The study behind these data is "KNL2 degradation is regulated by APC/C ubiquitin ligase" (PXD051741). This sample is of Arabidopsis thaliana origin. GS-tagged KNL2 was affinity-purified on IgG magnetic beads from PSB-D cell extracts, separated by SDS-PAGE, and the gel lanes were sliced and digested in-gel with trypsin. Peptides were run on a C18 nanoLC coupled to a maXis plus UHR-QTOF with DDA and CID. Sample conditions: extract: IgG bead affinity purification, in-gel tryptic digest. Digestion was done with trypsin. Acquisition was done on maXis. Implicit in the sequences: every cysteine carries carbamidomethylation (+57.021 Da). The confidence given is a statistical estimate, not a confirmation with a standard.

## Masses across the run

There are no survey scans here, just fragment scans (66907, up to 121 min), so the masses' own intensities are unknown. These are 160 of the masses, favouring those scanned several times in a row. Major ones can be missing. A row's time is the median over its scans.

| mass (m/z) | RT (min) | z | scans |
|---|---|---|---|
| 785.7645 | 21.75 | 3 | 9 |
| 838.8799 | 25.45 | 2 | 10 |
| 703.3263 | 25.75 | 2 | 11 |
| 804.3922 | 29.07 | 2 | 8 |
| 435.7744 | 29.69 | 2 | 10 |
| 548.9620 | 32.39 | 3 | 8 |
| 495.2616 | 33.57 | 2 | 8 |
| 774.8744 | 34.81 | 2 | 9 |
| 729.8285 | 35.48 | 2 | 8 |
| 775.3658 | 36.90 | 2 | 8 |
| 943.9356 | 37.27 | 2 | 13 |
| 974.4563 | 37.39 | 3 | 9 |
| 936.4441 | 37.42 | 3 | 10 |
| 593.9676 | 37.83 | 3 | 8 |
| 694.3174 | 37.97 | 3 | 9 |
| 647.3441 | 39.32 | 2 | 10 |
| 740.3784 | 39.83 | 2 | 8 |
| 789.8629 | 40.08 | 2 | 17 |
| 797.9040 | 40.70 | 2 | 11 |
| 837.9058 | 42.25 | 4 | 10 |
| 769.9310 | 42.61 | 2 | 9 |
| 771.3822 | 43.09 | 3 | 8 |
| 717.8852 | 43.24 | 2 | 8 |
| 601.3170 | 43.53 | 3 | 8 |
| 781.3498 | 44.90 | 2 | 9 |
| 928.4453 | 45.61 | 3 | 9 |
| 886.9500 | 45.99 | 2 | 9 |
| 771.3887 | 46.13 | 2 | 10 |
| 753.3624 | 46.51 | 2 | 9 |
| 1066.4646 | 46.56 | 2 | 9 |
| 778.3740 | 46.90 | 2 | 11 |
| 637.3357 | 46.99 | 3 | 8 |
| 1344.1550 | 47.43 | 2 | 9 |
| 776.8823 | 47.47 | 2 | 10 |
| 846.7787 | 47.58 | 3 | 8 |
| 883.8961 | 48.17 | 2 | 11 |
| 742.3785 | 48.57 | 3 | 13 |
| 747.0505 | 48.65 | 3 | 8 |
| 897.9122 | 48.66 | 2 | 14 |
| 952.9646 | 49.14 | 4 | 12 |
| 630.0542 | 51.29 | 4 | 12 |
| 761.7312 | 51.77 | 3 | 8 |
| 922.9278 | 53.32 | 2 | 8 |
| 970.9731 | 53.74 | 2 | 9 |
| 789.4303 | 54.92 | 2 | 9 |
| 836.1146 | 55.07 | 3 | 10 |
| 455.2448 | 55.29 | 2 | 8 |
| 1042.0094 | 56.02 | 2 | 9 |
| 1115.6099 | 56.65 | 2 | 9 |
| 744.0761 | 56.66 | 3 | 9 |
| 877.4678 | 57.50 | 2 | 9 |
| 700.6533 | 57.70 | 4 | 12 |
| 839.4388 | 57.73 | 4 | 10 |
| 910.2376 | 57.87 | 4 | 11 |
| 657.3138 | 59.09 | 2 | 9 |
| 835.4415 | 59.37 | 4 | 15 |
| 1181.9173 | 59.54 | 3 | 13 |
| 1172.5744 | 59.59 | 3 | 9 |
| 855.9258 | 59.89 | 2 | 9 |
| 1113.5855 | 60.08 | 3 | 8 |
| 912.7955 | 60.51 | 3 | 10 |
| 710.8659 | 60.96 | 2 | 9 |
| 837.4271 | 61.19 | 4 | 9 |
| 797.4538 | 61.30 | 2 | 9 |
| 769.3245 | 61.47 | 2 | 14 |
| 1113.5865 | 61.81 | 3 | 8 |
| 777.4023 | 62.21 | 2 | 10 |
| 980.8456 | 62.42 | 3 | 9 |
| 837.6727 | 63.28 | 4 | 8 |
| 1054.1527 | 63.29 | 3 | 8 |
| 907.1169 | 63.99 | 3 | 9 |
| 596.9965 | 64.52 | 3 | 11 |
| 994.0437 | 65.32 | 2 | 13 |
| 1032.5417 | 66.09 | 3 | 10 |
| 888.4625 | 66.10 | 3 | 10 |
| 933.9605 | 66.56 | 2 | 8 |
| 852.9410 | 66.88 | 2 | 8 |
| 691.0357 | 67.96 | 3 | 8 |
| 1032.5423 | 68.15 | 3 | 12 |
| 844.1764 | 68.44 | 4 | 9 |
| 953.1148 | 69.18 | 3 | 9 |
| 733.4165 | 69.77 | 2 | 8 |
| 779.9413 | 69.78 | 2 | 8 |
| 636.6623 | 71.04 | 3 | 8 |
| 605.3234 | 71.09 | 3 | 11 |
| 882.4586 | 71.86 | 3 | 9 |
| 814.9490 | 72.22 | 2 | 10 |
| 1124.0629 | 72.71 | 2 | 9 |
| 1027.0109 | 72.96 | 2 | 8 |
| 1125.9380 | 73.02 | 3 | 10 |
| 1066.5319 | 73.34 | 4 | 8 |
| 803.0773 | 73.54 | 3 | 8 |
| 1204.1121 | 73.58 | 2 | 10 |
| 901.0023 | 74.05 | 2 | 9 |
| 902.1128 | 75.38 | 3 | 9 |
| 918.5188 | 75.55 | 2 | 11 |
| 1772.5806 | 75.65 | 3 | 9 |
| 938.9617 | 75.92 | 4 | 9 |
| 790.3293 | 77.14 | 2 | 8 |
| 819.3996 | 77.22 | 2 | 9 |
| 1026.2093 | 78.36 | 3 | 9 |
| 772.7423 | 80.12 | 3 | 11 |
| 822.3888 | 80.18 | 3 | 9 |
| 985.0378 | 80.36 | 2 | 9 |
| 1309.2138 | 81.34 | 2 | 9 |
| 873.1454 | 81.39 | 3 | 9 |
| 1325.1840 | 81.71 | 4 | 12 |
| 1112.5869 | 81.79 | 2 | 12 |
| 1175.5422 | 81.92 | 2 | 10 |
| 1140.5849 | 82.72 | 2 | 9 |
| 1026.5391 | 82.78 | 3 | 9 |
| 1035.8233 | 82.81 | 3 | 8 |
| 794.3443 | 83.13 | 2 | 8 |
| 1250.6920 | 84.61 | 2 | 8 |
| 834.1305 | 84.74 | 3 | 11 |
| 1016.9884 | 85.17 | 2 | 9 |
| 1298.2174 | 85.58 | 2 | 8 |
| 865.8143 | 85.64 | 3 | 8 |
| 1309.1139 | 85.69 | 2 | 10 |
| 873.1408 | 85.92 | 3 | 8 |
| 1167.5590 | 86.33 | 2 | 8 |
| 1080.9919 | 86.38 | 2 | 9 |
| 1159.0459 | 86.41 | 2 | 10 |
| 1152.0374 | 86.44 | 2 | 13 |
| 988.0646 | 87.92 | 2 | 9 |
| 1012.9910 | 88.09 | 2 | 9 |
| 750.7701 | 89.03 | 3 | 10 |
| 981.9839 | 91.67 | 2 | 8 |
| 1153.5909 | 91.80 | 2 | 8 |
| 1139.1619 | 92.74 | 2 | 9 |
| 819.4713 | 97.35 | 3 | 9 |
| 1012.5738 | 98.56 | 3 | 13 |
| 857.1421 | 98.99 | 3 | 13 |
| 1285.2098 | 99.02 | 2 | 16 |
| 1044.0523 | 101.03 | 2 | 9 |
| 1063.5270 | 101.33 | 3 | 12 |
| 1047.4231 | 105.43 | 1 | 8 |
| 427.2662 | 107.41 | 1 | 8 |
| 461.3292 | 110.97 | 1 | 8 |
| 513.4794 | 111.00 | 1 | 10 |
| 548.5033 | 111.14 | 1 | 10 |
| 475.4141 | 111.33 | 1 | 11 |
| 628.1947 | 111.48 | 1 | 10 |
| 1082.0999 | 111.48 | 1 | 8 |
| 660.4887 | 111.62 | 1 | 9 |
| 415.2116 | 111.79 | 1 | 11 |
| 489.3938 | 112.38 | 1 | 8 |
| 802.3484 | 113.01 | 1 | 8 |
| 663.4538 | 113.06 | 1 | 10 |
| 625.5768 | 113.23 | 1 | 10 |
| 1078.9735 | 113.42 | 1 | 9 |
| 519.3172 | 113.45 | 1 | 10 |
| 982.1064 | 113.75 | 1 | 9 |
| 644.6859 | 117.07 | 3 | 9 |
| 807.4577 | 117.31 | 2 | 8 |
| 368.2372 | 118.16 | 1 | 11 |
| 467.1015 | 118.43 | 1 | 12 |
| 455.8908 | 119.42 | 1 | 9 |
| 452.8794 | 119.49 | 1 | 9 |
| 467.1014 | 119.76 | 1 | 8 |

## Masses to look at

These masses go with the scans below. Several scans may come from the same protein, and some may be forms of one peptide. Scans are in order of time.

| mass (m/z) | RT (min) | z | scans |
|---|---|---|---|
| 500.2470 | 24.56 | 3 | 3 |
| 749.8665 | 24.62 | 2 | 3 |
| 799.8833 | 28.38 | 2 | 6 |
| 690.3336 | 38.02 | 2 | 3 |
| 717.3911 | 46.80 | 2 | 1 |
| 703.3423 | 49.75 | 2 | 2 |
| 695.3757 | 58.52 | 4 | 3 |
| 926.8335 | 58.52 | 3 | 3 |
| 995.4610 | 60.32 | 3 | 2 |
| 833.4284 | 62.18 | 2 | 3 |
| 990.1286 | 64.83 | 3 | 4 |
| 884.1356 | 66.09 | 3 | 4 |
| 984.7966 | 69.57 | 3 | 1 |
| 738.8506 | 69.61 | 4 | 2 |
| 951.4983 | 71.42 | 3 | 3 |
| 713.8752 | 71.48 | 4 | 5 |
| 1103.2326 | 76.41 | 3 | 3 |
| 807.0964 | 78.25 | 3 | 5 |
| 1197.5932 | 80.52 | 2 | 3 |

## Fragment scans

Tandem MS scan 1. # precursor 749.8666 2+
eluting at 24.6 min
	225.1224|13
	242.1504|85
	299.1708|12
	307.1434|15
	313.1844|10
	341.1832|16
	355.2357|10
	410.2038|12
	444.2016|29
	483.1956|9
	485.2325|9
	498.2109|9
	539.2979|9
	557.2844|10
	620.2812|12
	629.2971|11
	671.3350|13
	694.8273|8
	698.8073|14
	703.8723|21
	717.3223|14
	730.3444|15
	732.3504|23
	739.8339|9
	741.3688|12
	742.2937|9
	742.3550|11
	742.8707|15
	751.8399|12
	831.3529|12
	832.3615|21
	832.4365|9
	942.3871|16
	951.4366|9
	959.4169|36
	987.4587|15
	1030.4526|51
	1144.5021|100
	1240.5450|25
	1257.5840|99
What each peak is: y(2)+ +CK (307.1434), y(3)+ +H (444.2016), y(4)+ +L (557.2844), y(5)+ +C (717.3223), y(6)+ +N (831.3529), y(7)+ +Q (959.4169), y(8)+ +A (1030.4526), y(9)+ +N (1144.5021), y(10)+ +I (1257.5840), y(10)++ (629.2971), b(2)+ +LQ (242.1504), b(3)+ +I (355.2357), y(7)-NH3+ (942.3871), y(10)-NH3+ (1240.5450), b(2)-NH3+ (225.1224), int. INA (299.1708)
Matches:
#1 LQINAQNCLHCK | 99%

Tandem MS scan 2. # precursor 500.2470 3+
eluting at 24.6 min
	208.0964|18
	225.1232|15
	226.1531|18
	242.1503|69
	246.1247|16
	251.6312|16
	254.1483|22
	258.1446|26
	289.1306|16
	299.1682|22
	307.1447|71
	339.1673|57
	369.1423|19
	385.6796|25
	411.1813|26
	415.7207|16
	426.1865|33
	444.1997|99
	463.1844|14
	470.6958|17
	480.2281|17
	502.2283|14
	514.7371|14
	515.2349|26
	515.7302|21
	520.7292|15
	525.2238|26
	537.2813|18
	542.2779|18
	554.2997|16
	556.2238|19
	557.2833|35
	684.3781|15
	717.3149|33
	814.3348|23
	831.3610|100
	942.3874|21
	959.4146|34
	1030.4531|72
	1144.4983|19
Same neutral mass as scan 1, in a different charge state and at about the same time. Shared peaks include scan 1's y(2)+, y(3)+, y(4)+, y(5)+, y(6)+, y(7)+, y(8)+ and y(9)+.
What each peak is: y(2)+ +CK (307.1447), y(3)+ +H (444.1997), y(4)+ +L (557.2833), y(5)+ +C (717.3149), y(6)+ +N (831.3610), y(7)+ +Q (959.4146), y(8)+ +A (1030.4531), y(8)++ (515.7302), y(9)+ +N (1144.4983), b(2)+ +LQ (242.1503), y(2)-H2O+ (289.1306), y(6)-NH3+ (814.3348), y(7)-NH3+ (942.3874), b(2)-NH3+ (225.1232), int. INA (299.1682), int. CLH (411.1813), int. NCLH (525.2238)
Matches:
#1 LQINAQNCLHCK | 99%

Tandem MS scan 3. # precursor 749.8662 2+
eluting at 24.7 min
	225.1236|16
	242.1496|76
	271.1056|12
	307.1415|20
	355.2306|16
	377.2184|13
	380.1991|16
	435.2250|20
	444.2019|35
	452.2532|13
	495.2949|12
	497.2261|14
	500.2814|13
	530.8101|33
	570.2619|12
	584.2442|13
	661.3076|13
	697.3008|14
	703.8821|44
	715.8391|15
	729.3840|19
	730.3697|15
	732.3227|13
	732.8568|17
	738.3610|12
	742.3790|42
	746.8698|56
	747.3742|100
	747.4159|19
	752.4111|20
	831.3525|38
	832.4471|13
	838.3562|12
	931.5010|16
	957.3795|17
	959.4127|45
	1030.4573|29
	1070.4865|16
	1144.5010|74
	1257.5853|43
The same precursor as scan 1 and at about the same time. Shared peaks include that scan's b(3)+, y(2)+, y(3)+, y(6)+, y(7)+, y(8)+, y(9)+ and y(10)+.
What each peak is: y(2)+ +CK (307.1415), y(3)+ +H (444.2019), y(6)+ +NCL (831.3525), y(7)+ +Q (959.4127), y(8)+ +A (1030.4573), y(9)+ +N (1144.5010), y(10)+ +I (1257.5853), b(2)+ +LQ (242.1496), b(3)+ +I (355.2306), b(2)-NH3+ (225.1236), b(4)-NH3+ (452.2532)
Matches:
#1 LQINAQNCLHCK | 99%

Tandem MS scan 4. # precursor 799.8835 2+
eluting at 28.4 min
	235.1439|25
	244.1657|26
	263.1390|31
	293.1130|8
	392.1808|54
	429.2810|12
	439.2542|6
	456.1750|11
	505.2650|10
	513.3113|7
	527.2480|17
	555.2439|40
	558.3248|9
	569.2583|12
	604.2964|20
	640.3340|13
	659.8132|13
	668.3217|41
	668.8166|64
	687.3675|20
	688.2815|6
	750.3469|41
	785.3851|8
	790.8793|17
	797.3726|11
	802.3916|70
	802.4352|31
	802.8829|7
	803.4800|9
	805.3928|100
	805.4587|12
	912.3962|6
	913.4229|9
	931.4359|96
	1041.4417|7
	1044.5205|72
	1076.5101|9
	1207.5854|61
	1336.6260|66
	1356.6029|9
What each peak is: y(2)+ +PK (244.1657), y(4)+ +GK (429.2810), y(5)+ +E (558.3248), y(6)+ +E (687.3675), y(7)+ +D (802.3916), y(8)+ +E (931.4359), y(9)+ +I (1044.5205), y(10)+ +Y (1207.5854), y(10)++ (604.2964), y(11)+ +E (1336.6260), y(11)++ (668.8166), y(12)++ +Y (750.3469), b(2)+ +VY (263.1390), b(3)+ +E (392.1808), b(4)+ +Y (555.2439), b(6)+ +IE (797.3726), b(7)+ +D (912.3962), b(8)+ +E (1041.4417), y(8)-H2O+ (913.4229), y(11)-H2O++ (659.8132), a(2)+ (235.1439), a(4)+ (527.2480), prec-H2O++ (790.8793), int. YE (293.1130), int. YEY (456.1750), int. YEYI (569.2583)
Matches:
#1 VYEYIEDEEGKPK | 99%

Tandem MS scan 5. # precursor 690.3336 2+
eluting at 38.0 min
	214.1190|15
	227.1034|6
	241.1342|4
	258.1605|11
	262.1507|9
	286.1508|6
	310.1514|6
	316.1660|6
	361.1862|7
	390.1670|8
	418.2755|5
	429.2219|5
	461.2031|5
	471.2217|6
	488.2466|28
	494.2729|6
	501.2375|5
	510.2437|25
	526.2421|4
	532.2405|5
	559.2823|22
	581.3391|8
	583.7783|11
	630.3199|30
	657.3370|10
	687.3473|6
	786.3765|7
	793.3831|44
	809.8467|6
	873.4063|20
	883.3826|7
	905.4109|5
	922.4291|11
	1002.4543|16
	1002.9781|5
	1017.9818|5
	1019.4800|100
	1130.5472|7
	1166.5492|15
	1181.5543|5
What each peak is: y(2)+ +SR (262.1507), y(4)+ +PE (488.2466), y(5)+ +A (559.2823), y(6)+ +A (630.3199), y(7)+ +Y (793.3831), y(8)+ +E (922.4291), y(9)+ +P (1019.4800), y(9)++ (510.2437), y(10)+ +F (1166.5492), y(10)++ (583.7783), b(2)+ +VN (214.1190), b(3)+ +F (361.1862), y(4)-NH3+ (471.2217), y(9)-NH3+ (1002.4543), y(9)-H2O++ (501.2375), int. PE (227.1034), int. PEY (390.1670), int. PEYA (461.2031), int. PEYAA (532.2405)
Matches:
#1 VNFPEYAAPESR | 99%

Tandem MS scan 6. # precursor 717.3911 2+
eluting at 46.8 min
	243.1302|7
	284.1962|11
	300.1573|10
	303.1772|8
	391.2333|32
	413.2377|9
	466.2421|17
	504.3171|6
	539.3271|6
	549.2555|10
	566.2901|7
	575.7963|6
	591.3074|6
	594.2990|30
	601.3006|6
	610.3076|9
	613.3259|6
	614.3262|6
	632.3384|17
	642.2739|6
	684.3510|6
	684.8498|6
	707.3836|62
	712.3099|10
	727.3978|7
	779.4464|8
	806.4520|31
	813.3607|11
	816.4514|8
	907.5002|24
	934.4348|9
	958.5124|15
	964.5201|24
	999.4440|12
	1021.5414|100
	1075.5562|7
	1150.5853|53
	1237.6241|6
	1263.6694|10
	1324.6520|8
What each peak is: y(3)+ +GAR (303.1772), y(4)+ +Y (466.2421), y(5)+ +Q (594.2990), y(6)+ +L (707.3836), y(7)+ +V (806.4520), y(8)+ +T (907.5002), y(9)+ +G (964.5201), y(10)+ +G (1021.5414), y(11)+ +E (1150.5853), y(11)++ (575.7963), y(12)+ +L (1263.6694), y(12)++ (632.3384), b(3)+ +GIL (284.1962), b(4)+ +E (413.2377), b(8)+ (727.3978), int. LEG (300.1573)
Matches:
#1 GILEGGTVLQYGAR | 99%

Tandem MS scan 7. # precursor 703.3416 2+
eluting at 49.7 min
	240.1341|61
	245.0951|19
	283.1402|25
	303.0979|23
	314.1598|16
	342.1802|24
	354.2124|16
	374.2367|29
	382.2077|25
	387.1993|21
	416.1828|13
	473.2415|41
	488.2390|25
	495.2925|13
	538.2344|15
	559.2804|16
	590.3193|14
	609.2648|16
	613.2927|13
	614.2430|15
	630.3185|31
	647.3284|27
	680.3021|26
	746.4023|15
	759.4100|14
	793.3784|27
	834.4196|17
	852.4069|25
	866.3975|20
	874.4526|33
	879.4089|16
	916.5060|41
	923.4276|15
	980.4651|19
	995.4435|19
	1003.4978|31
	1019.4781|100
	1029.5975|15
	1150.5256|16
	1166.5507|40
Compared with scan 5, this peptide measures about 26.02 Da heavier. Shared peaks include that scan's y(4)+, y(5)+, y(6)+, y(7)+, y(9)+ and y(10)+. Shifted by that mass: that scan's b(2)+ to 240.1341, b(3)+ to 387.1993.
What each peak is: y(4)+ (488.2390), y(5)+ +A (559.2804), y(6)+ +A (630.3185), y(7)+ +Y (793.3784), y(9)+ +PE (1019.4781), y(10)+ +F (1166.5507), b(2)+ +(+26.02)-VN (240.1341), b(3)+ +F (387.1993), b(5)+ +PE (613.2927)
Matches:
#1 (+26.02)-VNFPEYAAPESR | 85%

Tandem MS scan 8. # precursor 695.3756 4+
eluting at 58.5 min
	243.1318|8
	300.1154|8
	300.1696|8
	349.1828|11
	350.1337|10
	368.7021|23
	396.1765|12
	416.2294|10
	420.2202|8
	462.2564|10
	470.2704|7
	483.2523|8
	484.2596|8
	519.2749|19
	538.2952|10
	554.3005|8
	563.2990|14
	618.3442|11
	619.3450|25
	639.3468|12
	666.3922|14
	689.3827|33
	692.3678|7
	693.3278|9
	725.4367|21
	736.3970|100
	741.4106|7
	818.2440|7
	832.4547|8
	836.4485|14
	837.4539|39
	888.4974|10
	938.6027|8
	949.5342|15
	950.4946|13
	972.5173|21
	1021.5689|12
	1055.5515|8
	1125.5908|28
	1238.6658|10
What each peak is: y(4)+ (538.2952), y(5)+ +T (639.3468), y(6)+ +P (736.3970), y(6)++ (368.7021), y(8)+ +DV (950.4946), b(3)+ +KWT (416.2294), b(6)+ +PIV (725.4367), b(7)+ +Y (888.4974), b(13)++ (741.4106), b(17)++ (972.5173), int. SFD (350.1337)
Matches:
#1 KWTPIVYPKPDGVLSFDVPTSLYR | 90%

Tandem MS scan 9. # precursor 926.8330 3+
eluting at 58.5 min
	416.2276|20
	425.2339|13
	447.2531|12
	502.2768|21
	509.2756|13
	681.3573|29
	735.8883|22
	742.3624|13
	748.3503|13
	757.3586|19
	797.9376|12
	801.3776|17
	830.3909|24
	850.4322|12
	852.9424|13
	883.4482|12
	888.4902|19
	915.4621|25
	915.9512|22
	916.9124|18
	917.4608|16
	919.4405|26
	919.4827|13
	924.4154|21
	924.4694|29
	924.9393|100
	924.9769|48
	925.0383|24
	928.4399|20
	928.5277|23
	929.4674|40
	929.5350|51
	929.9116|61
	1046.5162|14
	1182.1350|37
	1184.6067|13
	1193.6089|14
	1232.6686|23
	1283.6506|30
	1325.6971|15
What each peak is: y(10)+ (1184.6067), y(21)++ (1182.1350), y(22)++ +T (1232.6686), y(23)++ +W (1325.6971), b(3)+ +KWT (416.2276), b(7)+ (888.4902), b(14)++ (797.9376)
Matches:
#1 KWTPIVYPKPDGVLSFDVPTSLYR | 60%

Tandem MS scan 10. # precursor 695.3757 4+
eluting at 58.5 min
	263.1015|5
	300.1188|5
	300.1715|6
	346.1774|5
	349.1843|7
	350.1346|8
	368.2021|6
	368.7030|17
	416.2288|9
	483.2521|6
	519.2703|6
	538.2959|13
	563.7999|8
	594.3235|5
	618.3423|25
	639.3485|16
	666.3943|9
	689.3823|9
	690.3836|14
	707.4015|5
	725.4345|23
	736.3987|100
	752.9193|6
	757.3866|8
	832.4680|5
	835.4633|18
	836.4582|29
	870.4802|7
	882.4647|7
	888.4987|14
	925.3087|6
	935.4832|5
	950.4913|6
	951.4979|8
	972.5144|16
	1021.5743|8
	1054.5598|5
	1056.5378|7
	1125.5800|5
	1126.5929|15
The same precursor as scan 8 and at about the same time. Recurring here: scan 8's b(6)+, b(7)+, b(17)++, y(4)+, y(5)+, y(6)+, y(6)++ and y(8)+.
What each peak is: y(4)+ (538.2959), y(5)+ +T (639.3485), y(6)+ +P (736.3987), y(6)++ (368.7030), y(7)+ +V (835.4633), y(8)+ +D (950.4913), b(3)+ +KWT (416.2288), b(6)+ +PIV (725.4345), b(7)+ +Y (888.4987), b(17)++ (972.5144), b(7)-H2O+ (870.4802), b(15)-H2O++ (832.4680), int. FD (263.1015), int. SFD (350.1346), int. PKPDGV (594.3235)
Matches:
#1 KWTPIVYPKPDGVLSFDVPTSLYR | 90%

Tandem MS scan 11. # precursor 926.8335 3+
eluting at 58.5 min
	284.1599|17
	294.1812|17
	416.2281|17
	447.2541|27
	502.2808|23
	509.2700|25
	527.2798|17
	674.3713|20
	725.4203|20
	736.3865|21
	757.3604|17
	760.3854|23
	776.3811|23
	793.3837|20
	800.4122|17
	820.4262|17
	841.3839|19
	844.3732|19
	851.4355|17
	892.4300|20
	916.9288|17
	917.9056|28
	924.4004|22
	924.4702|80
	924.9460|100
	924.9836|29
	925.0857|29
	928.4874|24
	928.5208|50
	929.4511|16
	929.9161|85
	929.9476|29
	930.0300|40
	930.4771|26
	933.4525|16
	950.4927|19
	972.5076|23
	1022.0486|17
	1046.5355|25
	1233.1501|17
The same neutral mass as scan 10, in a different charge state and at about the same time. Recurring here: scan 10's b(3)+, b(6)+, b(17)++, y(6)+ and y(8)+.
What each peak is: y(6)+ (736.3865), y(8)+ +DV (950.4927), b(3)+ +KWT (416.2281), b(6)+ +PIV (725.4203), b(17)++ (972.5076), b(18)++ +V (1022.0486), y(8)-NH3+ (933.4525), y(14)-NH3++ (776.3811)
Matches:
#1 KWTPIVYPKPDGVLSFDVPTSLYR | 60%

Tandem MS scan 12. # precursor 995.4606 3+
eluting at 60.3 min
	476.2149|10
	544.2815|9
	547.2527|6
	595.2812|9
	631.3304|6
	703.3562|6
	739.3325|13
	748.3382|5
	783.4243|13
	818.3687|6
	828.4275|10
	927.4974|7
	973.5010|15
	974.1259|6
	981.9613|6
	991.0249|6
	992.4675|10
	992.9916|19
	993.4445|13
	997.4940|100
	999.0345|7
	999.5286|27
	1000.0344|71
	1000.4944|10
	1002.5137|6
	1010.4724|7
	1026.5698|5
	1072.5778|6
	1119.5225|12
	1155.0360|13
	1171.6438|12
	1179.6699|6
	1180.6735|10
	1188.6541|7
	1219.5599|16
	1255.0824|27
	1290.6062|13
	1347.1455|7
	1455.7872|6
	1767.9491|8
What each peak is: y(5)+ (703.3562), y(16)++ (981.9613), y(17)++ +G (1010.4724), y(19)++ +AF (1119.5225), y(20)++ +A (1155.0360), y(21)++ +E (1219.5599), y(22)++ +A (1255.0824), y(23)++ +A (1290.6062), y(24)++ +L (1347.1455), b(5)+ (476.2149), b(6)+ +A (547.2527), b(9)+ +EAA (818.3687), y(12)-NH3++ (748.3382), prec-CH4SO+++ (974.1259)
Matches:
#1 SGM(+15.99)LAAEAAFGALHEGLNM(+15.99)NTYWDNLR | 90%

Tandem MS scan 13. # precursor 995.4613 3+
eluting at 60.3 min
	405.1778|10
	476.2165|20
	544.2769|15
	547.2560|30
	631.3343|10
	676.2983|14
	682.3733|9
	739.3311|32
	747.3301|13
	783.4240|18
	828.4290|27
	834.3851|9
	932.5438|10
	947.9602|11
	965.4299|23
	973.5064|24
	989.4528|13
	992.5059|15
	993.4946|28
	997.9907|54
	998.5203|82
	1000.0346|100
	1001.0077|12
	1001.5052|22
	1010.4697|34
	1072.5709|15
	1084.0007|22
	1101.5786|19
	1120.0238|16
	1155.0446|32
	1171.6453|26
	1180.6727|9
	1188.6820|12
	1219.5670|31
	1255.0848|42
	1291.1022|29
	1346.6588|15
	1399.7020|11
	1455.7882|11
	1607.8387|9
The same precursor as scan 12 and at about the same time. Recurring here: that scan's b(5)+, b(6)+, y(17)++, y(20)++, y(21)++ and y(22)++.
What each peak is: y(17)++ (1010.4697), y(18)++ +F (1084.0007), y(20)++ +AA (1155.0446), y(21)++ +E (1219.5670), y(22)++ +A (1255.0848), b(4)+ (405.1778), b(5)+ +A (476.2165), b(6)+ +A (547.2560), b(7)+ +E (676.2983), b(8)+ +A (747.3301), b(10)+ +AF (965.4299), prec-H2O+++ (989.4528)
Matches:
#1 SGM(+15.99)LAAEAAFGALHEGLNM(+15.99)NTYWDNLR | 90%

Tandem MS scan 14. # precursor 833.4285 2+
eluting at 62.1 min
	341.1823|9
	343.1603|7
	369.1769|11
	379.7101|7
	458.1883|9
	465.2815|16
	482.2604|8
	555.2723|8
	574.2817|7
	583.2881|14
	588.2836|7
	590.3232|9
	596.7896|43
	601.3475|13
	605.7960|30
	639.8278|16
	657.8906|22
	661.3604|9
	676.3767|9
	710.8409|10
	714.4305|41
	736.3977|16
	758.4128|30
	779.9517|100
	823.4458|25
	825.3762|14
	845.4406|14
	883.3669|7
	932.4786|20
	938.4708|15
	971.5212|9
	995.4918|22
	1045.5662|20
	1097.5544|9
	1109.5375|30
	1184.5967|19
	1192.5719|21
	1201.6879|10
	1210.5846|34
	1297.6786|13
What each peak is: y(6)+ (736.3977), y(9)+ +FDV (1097.5544), y(10)+ +S (1184.5967), y(11)+ +L (1297.6786), b(4)+ (369.1769), b(5)+ +L (482.2604), y(8)-H2O+ (932.4786), a(4)+ (341.1823)
Matches:
#1 PDGVLSFDVPTSLYR | 85%

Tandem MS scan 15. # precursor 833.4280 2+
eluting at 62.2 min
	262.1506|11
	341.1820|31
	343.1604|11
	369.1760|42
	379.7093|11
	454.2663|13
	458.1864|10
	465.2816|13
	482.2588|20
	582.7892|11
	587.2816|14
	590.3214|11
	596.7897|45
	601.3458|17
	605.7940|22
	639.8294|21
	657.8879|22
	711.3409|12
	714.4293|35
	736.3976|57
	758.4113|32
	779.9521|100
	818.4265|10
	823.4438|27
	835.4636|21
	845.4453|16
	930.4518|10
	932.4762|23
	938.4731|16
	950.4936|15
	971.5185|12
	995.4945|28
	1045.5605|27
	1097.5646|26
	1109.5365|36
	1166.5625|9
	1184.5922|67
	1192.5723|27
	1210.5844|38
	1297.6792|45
Same precursor as scan 14 and at about the same time. Shared peaks include scan 14's b(4)+, b(5)+, y(6)+, y(9)+, y(10)+ and y(11)+.
What each peak is: y(6)+ (736.3976), y(7)+ +V (835.4636), y(8)+ +D (950.4936), y(9)+ +F (1097.5646), y(10)+ +S (1184.5922), y(11)+ +L (1297.6792), b(4)+ (369.1760), b(5)+ +L (482.2588), b(9)+ (930.4518), y(7)-NH3+ (818.4265), y(8)-H2O+ (932.4762), a(4)+ (341.1820), a(5)+ (454.2663)
Matches:
#1 PDGVLSFDVPTSLYR | 90%

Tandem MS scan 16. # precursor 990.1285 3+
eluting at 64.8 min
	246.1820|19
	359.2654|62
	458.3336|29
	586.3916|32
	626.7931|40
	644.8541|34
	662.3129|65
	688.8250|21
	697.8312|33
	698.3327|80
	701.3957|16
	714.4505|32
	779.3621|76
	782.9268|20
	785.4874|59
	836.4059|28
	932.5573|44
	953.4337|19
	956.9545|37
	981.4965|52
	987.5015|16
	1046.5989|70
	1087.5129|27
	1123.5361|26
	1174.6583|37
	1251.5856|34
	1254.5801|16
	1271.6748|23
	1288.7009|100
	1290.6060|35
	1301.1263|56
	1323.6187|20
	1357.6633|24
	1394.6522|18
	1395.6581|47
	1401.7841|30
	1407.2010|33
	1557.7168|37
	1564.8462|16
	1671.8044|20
What each peak is: y(23)++ (1290.6060)
Matches:
#1 SGMLAAEAAFGALHEGLNM(+15.99)NTYWDNLR | 60%

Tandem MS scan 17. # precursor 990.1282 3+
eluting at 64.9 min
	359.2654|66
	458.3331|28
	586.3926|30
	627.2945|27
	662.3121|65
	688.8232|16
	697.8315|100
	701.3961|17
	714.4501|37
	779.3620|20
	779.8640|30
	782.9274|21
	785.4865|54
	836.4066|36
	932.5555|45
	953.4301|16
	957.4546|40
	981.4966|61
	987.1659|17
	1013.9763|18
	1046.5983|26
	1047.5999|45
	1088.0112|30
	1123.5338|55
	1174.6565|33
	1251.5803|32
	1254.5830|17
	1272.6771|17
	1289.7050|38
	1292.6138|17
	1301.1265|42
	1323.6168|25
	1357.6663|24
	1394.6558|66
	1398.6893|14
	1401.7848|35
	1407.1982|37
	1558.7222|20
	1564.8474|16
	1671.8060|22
What each peak is: none
Matches:
#1 SGMLAAEAAFGALHEGLNM(+15.99)NTYWDNLR | 40%
#2 VVGLEDTNEASSRGPANFTPDEEEEFK via the M+1 peak | 10%
#3 SGM(+15.99)LAAEAAFGALHEGLNMNTYWDNLR | 10%

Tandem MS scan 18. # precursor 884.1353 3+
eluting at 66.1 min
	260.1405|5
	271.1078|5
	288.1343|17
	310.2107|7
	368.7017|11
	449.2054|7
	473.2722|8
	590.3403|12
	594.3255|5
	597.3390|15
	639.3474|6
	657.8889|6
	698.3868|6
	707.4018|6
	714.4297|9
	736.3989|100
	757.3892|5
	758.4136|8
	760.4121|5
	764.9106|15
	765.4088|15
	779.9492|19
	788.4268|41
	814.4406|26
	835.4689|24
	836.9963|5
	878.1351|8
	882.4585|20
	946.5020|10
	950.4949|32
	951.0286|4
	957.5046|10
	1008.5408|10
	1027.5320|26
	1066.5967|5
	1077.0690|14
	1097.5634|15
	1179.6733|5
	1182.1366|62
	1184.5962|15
Relative to scan 8, this peptide measures about 128.09 Da lighter. Shared peaks include that scan's y(5)+, y(6)+, y(6)++ and y(8)+. Moved by the same mass: that scan's b(3)+ to 288.1343 (b(2)+ here), b(6)+ to 597.3390 (b(5)+ here).
What each peak is: y(5)+ (639.3474), y(6)+ +P (736.3989), y(6)++ (368.7017), y(7)+ +V (835.4689), y(8)+ +D (950.4949), y(9)+ +F (1097.5634), y(10)+ +S (1184.5962), y(18)++ (1027.5320), y(19)++ +V (1077.0690), y(21)++ +PI (1182.1366), y(21)+++ (788.4268), b(2)+ +WT (288.1343), b(5)+ +PIV (597.3390), a(2)+ (260.1405), prec-H2O+++ (878.1351), int. PIV (310.2107), int. SFDV (449.2054), int. PKPDGV (594.3255)
Matches:
#1 WTPIVYPKPDGVLSFDVPTSLYR | 90%

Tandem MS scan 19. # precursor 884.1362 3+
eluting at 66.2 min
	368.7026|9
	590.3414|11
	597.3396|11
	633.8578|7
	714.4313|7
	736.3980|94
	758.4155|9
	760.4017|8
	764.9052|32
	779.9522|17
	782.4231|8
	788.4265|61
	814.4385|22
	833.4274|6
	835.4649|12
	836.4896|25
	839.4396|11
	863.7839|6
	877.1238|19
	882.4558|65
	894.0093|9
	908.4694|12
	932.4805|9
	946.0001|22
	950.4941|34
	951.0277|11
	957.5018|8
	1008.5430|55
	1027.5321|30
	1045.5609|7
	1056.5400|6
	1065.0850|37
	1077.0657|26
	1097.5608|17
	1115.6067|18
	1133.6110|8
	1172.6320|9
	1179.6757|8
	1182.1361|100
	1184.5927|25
Same precursor as scan 18 and at about the same time. The peaks in common include scan 18's y(7)+, y(8)+, y(9)+, y(10)+, y(18)++, y(19)++, y(21)++ and y(21)+++.
What each peak is: y(6)+ (736.3980), y(6)++ (368.7026), y(7)+ +V (835.4649), y(8)+ +D (950.4941), y(9)+ +F (1097.5608), y(10)+ +S (1184.5927), y(15)++ (833.4274), y(17)++ +PK (946.0001), y(18)++ +Y (1027.5321), y(19)++ +V (1077.0657), y(20)++ +I (1133.6110), y(21)++ +P (1182.1361), y(21)+++ (788.4265), b(5)+ (597.3396), b(6)+ +Y (760.4017), b(16)++ (908.4694), y(8)-H2O+ (932.4805), b(7)-H2O+ (839.4396)
Matches:
#1 WTPIVYPKPDGVLSFDVPTSLYR | 99%

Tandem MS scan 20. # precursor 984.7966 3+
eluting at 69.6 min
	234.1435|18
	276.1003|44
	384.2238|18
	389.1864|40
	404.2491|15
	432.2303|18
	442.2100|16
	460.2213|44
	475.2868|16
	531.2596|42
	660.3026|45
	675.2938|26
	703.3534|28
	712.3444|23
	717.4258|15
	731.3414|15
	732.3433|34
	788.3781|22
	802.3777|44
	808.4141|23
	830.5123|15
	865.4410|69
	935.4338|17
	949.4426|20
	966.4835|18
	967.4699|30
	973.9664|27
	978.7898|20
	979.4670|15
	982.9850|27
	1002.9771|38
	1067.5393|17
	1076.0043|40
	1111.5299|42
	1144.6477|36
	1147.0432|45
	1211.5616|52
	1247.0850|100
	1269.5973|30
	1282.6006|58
What each peak is: y(5)+ (703.3534), y(7)+ +TY (967.4699), y(16)++ (973.9664), y(18)++ +FG (1076.0043), y(19)++ +A (1111.5299), y(20)++ +A (1147.0432), y(21)++ +E (1211.5616), y(22)++ +A (1247.0850), y(23)++ +A (1282.6006), b(3)+ +SGM (276.1003), b(4)+ +L (389.1864), b(5)+ +A (460.2213), b(6)+ +A (531.2596), b(7)+ +E (660.3026), b(8)+ +A (731.3414), b(9)+ +A (802.3777), b(10)+ +F (949.4426), b(5)-H2O+ (442.2100), a(5)+ (432.2303), prec-H2O+++ (978.7898)
Matches:
#1 SGMLAAEAAFGALHEGLNMNTYWDNLR | 90%

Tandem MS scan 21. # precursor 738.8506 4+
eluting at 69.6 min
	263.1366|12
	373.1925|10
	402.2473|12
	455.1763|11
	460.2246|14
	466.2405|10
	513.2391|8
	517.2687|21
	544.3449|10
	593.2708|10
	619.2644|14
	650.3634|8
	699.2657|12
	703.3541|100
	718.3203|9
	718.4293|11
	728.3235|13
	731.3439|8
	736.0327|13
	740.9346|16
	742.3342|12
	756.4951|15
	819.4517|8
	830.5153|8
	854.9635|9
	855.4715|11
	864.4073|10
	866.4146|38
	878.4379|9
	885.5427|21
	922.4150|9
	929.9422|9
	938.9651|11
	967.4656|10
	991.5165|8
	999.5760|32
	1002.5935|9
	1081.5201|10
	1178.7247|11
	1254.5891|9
Same neutral mass as scan 20, in a different charge state and at about the same time. Shared peaks include that scan's b(5)+, b(8)+, y(5)+ and y(7)+.
What each peak is: y(3)+ +NLR (402.2473), y(4)+ +D (517.2687), y(5)+ +W (703.3541), y(6)+ +Y (866.4146), y(7)+ +T (967.4656), y(8)+ +N (1081.5201), b(5)+ (460.2246), b(8)+ +AEA (731.3439), y(15)-NH3++ (929.9422), int. GMLA (373.1925)
Matches:
#1 SGMLAAEAAFGALHEGLNMNTYWDNLR | 90%

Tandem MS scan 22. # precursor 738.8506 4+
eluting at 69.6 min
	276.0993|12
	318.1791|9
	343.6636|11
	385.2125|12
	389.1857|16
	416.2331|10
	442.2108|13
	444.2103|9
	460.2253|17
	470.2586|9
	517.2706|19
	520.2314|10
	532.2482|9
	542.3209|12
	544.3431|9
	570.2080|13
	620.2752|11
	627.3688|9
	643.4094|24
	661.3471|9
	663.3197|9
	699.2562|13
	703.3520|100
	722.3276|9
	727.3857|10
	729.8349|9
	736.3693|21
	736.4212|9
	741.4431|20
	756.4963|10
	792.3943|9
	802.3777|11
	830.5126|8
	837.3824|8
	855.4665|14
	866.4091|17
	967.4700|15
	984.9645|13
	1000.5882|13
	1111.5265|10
Same precursor as scan 21 and at about the same time. Recurring here: that scan's b(5)+, y(4)+, y(5)+, y(6)+ and y(7)+.
What each peak is: y(4)+ (517.2706), y(5)+ +W (703.3520), y(6)+ +Y (866.4091), y(7)+ +T (967.4700), y(19)++ (1111.5265), b(3)+ +SGM (276.0993), b(4)+ +L (389.1857), b(5)+ +A (460.2253), b(9)+ (802.3777), y(3)-NH3+ (385.2125), y(5)-NH3++ (343.6636), y(8)-H2O++ (532.2482), b(5)-H2O+ (442.2108), b(20)-NH3++ (984.9645)
Matches:
#1 SGMLAAEAAFGALHEGLNMNTYWDNLR | 90%

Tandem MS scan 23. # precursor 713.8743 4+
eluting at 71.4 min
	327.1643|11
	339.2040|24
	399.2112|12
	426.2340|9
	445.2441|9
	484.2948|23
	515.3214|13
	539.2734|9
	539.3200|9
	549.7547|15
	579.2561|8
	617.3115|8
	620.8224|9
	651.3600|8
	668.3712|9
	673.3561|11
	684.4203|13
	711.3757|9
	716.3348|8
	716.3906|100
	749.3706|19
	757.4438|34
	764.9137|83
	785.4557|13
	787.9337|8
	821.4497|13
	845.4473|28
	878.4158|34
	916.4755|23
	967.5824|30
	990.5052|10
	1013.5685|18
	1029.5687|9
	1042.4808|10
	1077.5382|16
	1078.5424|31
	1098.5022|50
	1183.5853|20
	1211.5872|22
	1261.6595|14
What each peak is: y(8)+ (990.5052), y(9)+ +S (1077.5382), y(9)++ (539.2734), y(11)+ +AI (1261.6595), y(13)++ +GL (716.3906), y(14)++ +P (764.9137), y(15)++ +L (821.4497), b(6)+ (749.3706), b(7)+ +E (878.4158), b(9)+ +YG (1098.5022), b(9)++ (549.7547), b(10)+ +L (1211.5872), a(10)+ (1183.5853), int. PGLA (339.2040), int. PGLAIS (539.3200)
Matches:
#1 NYRPAFEYGLLPGLAISAMEHYVLK | 90%

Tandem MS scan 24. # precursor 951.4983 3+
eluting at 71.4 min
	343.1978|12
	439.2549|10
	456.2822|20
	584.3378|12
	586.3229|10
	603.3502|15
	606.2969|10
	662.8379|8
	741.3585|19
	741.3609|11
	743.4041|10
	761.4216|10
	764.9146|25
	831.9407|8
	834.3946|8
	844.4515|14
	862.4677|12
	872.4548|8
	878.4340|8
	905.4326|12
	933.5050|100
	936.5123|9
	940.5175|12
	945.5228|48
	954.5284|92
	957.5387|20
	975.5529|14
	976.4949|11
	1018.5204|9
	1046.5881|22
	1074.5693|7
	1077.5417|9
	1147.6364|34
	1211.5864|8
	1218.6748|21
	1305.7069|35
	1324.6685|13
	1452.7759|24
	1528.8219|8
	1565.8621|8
The same neutral mass as scan 23, in a different charge state and at about the same time. The peaks in common include that scan's b(10)+, y(9)+ and y(14)++.
What each peak is: y(9)+ (1077.5417), y(14)+ (1528.8219), y(14)++ (764.9146), b(10)+ (1211.5864), b(10)++ (606.2969), b(11)+ +L (1324.6685), b(11)++ (662.8379), b(15)++ (831.9407)
Matches:
#1 NYRPAFEYGLLPGLAISAMEHYVLK | 60%

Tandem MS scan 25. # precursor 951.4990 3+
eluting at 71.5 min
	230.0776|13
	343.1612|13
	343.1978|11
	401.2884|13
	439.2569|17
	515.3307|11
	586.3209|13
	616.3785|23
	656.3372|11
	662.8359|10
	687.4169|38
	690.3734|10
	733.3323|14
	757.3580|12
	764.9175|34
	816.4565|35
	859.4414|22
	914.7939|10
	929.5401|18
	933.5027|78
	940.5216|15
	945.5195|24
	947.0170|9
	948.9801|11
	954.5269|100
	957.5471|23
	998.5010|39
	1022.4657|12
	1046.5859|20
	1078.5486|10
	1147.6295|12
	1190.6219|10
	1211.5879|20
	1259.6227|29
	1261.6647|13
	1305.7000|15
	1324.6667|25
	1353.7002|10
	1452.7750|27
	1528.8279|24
The same neutral mass as scan 23, at another charge and at about the same time. The peaks in common include scan 23's b(10)+, y(11)+ and y(14)++.
What each peak is: y(10)+ (1190.6219), y(11)+ +A (1261.6647), y(14)+ +PGL (1528.8279), y(14)++ (764.9175), b(10)+ (1211.5879), b(11)+ +L (1324.6667), b(11)++ (662.8359), b(24)++ (1353.7002)
Matches:
#1 NYRPAFEYGLLPGLAISAMEHYVLK | 60%

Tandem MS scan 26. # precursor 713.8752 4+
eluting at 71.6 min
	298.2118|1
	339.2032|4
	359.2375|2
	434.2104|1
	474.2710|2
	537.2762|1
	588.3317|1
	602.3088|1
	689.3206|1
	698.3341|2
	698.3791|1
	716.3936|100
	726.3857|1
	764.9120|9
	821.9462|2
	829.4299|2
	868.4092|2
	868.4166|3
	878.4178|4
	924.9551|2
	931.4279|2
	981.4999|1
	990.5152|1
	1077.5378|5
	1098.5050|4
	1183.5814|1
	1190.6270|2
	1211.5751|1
Same precursor as scan 23 and at about the same time. The peaks in common include that scan's b(7)+, b(9)+, b(10)+, y(8)+, y(9)+, y(13)++ and y(14)++.
What each peak is: y(8)+ (990.5152), y(9)+ +S (1077.5378), y(10)+ +I (1190.6270), y(13)++ +GLA (716.3936), y(14)++ +P (764.9120), b(3)+ +NYR (434.2104), b(5)+ +PA (602.3088), b(7)+ +FE (878.4178), b(9)+ +YG (1098.5050), b(10)+ +L (1211.5751), int. LAI (298.2118), int. PGLA (339.2032)
Matches:
#1 NYRPAFEYGLLPGLAISAMEHYVLK | 90%

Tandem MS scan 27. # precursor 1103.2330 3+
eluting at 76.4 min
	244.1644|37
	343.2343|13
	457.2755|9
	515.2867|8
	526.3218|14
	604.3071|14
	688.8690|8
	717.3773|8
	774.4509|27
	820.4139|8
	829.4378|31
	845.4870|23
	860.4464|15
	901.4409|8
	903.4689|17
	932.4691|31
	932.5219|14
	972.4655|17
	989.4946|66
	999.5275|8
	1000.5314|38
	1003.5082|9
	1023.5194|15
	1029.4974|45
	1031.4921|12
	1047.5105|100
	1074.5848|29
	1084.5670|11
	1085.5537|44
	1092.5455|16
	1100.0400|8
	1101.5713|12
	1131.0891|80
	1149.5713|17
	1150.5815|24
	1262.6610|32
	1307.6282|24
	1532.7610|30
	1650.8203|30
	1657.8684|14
What each peak is: y(2)+ +PK (244.1644), y(3)+ +V (343.2343), y(4)+ +N (457.2755), y(7)+ +GFL (774.4509), y(8)+ +A (845.4870), y(9)+ +S (932.5219), y(10)+ +C (1092.5455), y(11)+ +G (1149.5713), y(12)+ +I (1262.6610), y(17)+ (1657.8684), y(17)++ (829.4378), y(22)++ (1131.0891), b(10)+ (1047.5105), b(12)+ +PY (1307.6282), b(15)+ +PVF (1650.8203), b(10)-H2O+ (1029.4974), y(11)+ isotope (1150.5815)
Matches:
#1 TLNEGGFQSIPYPVFPGGAIIGCSAGFLNVPK | 90%

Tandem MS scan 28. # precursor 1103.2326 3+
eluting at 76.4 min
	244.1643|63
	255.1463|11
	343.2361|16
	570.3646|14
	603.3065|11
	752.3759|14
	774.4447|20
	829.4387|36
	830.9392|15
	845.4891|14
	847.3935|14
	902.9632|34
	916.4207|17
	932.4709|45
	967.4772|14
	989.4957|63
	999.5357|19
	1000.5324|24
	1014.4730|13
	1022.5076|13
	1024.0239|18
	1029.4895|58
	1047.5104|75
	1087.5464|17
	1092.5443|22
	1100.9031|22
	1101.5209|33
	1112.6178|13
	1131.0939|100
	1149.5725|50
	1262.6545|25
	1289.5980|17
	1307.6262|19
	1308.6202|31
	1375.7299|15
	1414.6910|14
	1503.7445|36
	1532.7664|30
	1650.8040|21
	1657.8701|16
The same precursor as scan 27 and at about the same time. Shared peaks include scan 27's y(7)+, y(8)+, y(10)+, y(11)+, y(12)+, y(17)+, y(17)++ and y(22)++.
What each peak is: y(2)+ +PK (244.1643), y(3)+ +V (343.2361), y(5)+ +LN (570.3646), y(7)+ +GF (774.4447), y(8)+ +A (845.4891), y(10)+ +CS (1092.5443), y(11)+ +G (1149.5725), y(12)+ +I (1262.6545), y(13)+ +I (1375.7299), y(17)+ (1657.8701), y(17)++ (829.4387), y(18)++ +F (902.9632), y(22)++ (1131.0939), b(8)+ (847.3935), b(10)+ +SI (1047.5104), b(12)+ +PY (1307.6262), b(14)+ +PV (1503.7445), b(15)+ +F (1650.8040), b(9)-H2O+ (916.4207), b(10)-H2O+ (1029.4895), b(12)-H2O+ (1289.5980)
Matches:
#1 TLNEGGFQSIPYPVFPGGAIIGCSAGFLNVPK | 90%

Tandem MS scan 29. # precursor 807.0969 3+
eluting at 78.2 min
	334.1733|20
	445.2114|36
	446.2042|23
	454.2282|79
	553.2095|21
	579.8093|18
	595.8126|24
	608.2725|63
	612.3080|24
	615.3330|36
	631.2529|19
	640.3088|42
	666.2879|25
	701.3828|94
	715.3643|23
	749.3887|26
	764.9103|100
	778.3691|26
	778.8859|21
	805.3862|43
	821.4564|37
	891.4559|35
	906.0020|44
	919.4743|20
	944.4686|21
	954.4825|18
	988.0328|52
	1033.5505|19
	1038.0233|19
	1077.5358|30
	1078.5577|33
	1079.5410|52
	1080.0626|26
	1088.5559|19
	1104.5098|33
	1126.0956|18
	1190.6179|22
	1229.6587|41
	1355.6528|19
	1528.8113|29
Against scan 23, the neutral mass is about 433.20 Da lighter. Recurring here: scan 23's y(9)+, y(14)++ and y(15)++. Shifted by that mass: scan 23's b(7)+ to 445.2114 (b(4)+ here).
What each peak is: y(7)+ (919.4743), y(9)+ +SA (1077.5358), y(10)+ +I (1190.6179), y(10)++ (595.8126), y(14)+ (1528.8113), y(14)++ (764.9103), y(15)++ +L (821.4564), y(18)++ +YGL (988.0328), y(20)++ +FE (1126.0956), b(4)+ (445.2114), b(5)+ +Y (608.2725), b(7)+ +GL (778.3691), b(8)+ +L (891.4559), b(12)+ (1229.6587), int. YGL (334.1733)
Matches:
#1 PAFEYGLLPGLAISAMEHYVLK | 90%

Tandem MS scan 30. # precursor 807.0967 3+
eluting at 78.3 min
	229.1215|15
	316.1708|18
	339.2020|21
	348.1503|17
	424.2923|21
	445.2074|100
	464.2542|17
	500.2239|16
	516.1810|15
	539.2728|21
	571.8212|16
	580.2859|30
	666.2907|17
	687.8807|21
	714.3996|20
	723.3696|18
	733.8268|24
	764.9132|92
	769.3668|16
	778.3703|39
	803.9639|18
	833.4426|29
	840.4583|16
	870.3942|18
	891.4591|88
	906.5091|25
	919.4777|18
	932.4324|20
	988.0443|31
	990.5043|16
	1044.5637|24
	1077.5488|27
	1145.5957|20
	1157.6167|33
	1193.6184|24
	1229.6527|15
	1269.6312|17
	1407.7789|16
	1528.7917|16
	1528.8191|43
Same precursor as scan 29 and at about the same time. Recurring here: scan 29's b(7)+, b(8)+, b(12)+, y(7)+, y(9)+, y(14)+, y(14)++ and y(18)++.
What each peak is: y(7)+ (919.4777), y(8)+ +A (990.5043), y(9)+ +S (1077.5488), y(9)++ (539.2728), y(12)++ +LAI (687.8807), y(14)+ +PG (1528.8191), y(14)++ (764.9132), y(17)++ +GLL (906.5091), y(18)++ +Y (988.0443), b(3)+ +PAF (316.1708), b(4)+ +E (445.2074), b(7)+ +YGL (778.3703), b(8)+ +L (891.4591), b(12)+ (1229.6527), int. PGLA (339.2020)
Matches:
#1 PAFEYGLLPGLAISAMEHYVLK | 90%

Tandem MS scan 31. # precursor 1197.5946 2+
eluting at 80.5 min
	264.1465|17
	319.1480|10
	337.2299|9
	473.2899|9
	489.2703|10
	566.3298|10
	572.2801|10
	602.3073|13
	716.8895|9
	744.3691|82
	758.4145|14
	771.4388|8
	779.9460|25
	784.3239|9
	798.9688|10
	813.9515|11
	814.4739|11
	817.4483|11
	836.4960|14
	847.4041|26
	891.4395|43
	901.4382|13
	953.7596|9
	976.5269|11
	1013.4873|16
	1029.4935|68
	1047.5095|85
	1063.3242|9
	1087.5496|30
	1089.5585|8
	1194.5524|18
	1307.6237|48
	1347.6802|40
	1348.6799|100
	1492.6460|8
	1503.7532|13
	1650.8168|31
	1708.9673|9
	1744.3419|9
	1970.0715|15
Against scan 28, this peptide measures about 913.50 Da lighter. Shared peaks include scan 28's b(8)+, b(10)+, b(12)+, b(14)+ and b(15)+. Shifted by that mass: that scan's y(17)+ to 744.3691 (y(8)+ here).
What each peak is: y(8)+ (744.3691), y(9)+ +F (891.4395), y(11)+ +PV (1087.5496), y(13)+ +PY (1347.6802), b(8)+ (847.4041), b(10)+ +SI (1047.5095), b(12)+ +PY (1307.6237), b(14)+ +PV (1503.7532), b(15)+ +F (1650.8168), b(10)-H2O+ (1029.4935)
Matches:
#1 TLNEGGFQSIPYPVFPGGAIIGC | 60%

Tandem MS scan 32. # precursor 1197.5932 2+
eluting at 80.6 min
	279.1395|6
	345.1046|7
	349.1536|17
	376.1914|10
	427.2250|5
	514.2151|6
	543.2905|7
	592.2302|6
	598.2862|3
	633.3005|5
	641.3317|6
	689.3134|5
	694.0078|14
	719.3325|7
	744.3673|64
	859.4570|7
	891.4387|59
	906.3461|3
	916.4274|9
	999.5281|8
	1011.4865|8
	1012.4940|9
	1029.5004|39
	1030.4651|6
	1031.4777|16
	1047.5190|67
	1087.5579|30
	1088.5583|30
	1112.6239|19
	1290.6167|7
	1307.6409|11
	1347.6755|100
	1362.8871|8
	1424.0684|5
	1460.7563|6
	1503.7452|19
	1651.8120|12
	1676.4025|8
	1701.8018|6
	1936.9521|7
Against scan 28, the neutral mass is about 913.50 Da lighter. Shared peaks include scan 28's b(14)+. Moved by the same mass: that scan's y(12)+ to 349.1536 (y(3)+ here), y(17)+ to 744.3673 (y(8)+ here).
What each peak is: y(3)+ +IGC (349.1536), y(8)+ (744.3673), y(9)+ +F (891.4387), y(11)+ +PV (1087.5579), y(13)+ +PY (1347.6755), y(14)+ +I (1460.7563), y(19)+ (1936.9521), b(7)+ (719.3325), b(14)+ (1503.7452), b(10)-H2O+ (1029.5004), y(11)+ isotope (1088.5583)
Matches:
#1 TLNEGGFQSIPYPVFPGGAIIGC | 90%

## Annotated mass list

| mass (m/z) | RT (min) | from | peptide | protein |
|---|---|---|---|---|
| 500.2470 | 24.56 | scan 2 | LQINAQNCLHCK | ETFQO |
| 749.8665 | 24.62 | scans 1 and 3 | LQINAQNCLHCK | ETFQO |
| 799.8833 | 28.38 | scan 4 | VYEYIEDEEGKPK | ETFQO |
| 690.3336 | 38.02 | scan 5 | VNFPEYAAPESR | ETFQO |
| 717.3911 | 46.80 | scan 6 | GILEGGTVLQYGAR | ETFQO |
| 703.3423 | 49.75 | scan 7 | (+26.02)-VNFPEYAAPESR | ETFQO |
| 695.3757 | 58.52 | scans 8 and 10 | KWTPIVYPKPDGVLSFDVPTSLYR | ETFQO |
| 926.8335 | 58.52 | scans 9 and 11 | KWTPIVYPKPDGVLSFDVPTSLYR (uncertain) | ETFQO, if the peptide is right |
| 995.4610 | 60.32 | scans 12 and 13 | SGM(+15.99)LAAEAAFGALHEGLNM(+15.99)NTYWDNLR | ETFQO |
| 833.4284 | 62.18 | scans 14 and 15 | PDGVLSFDVPTSLYR | ETFQO |
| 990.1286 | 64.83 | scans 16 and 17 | SGMLAAEAAFGALHEGLNM(+15.99)NTYWDNLR (uncertain) | ETFQO, if the peptide is right |
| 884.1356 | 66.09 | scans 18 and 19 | WTPIVYPKPDGVLSFDVPTSLYR | ETFQO |
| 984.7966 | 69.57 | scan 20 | SGMLAAEAAFGALHEGLNMNTYWDNLR | ETFQO |
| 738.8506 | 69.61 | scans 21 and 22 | SGMLAAEAAFGALHEGLNMNTYWDNLR | ETFQO |
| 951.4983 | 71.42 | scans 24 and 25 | NYRPAFEYGLLPGLAISAMEHYVLK (uncertain) | ETFQO, if the peptide is right |
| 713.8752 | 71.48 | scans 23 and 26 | NYRPAFEYGLLPGLAISAMEHYVLK | ETFQO |
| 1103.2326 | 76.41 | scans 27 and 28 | TLNEGGFQSIPYPVFPGGAIIGCSAGFLNVPK | ETFQO |
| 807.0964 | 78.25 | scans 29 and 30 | PAFEYGLLPGLAISAMEHYVLK | ETFQO |
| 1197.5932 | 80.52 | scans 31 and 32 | TLNEGGFQSIPYPVFPGGAIIGC | ETFQO |

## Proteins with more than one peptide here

- Scans 1, 2, 3, 4, 5, 6, 7, 8, 10, 12, 13, 14, 15, 18, 19, 20, 21, 22, 23, 26, 27, 28, 29, 30 and 32: 12 peptides of Electron transfer flavoprotein-ubiquinone oxidoreductase, mitochondrial (ETFQO, O22854). These scans cover residues 378-423, 433-459, 472-496, 518-541, 565-576 and 582-606 of its 633 residues. Scans 9, 11, 16, 17, 24, 25 and 31 may belong here too.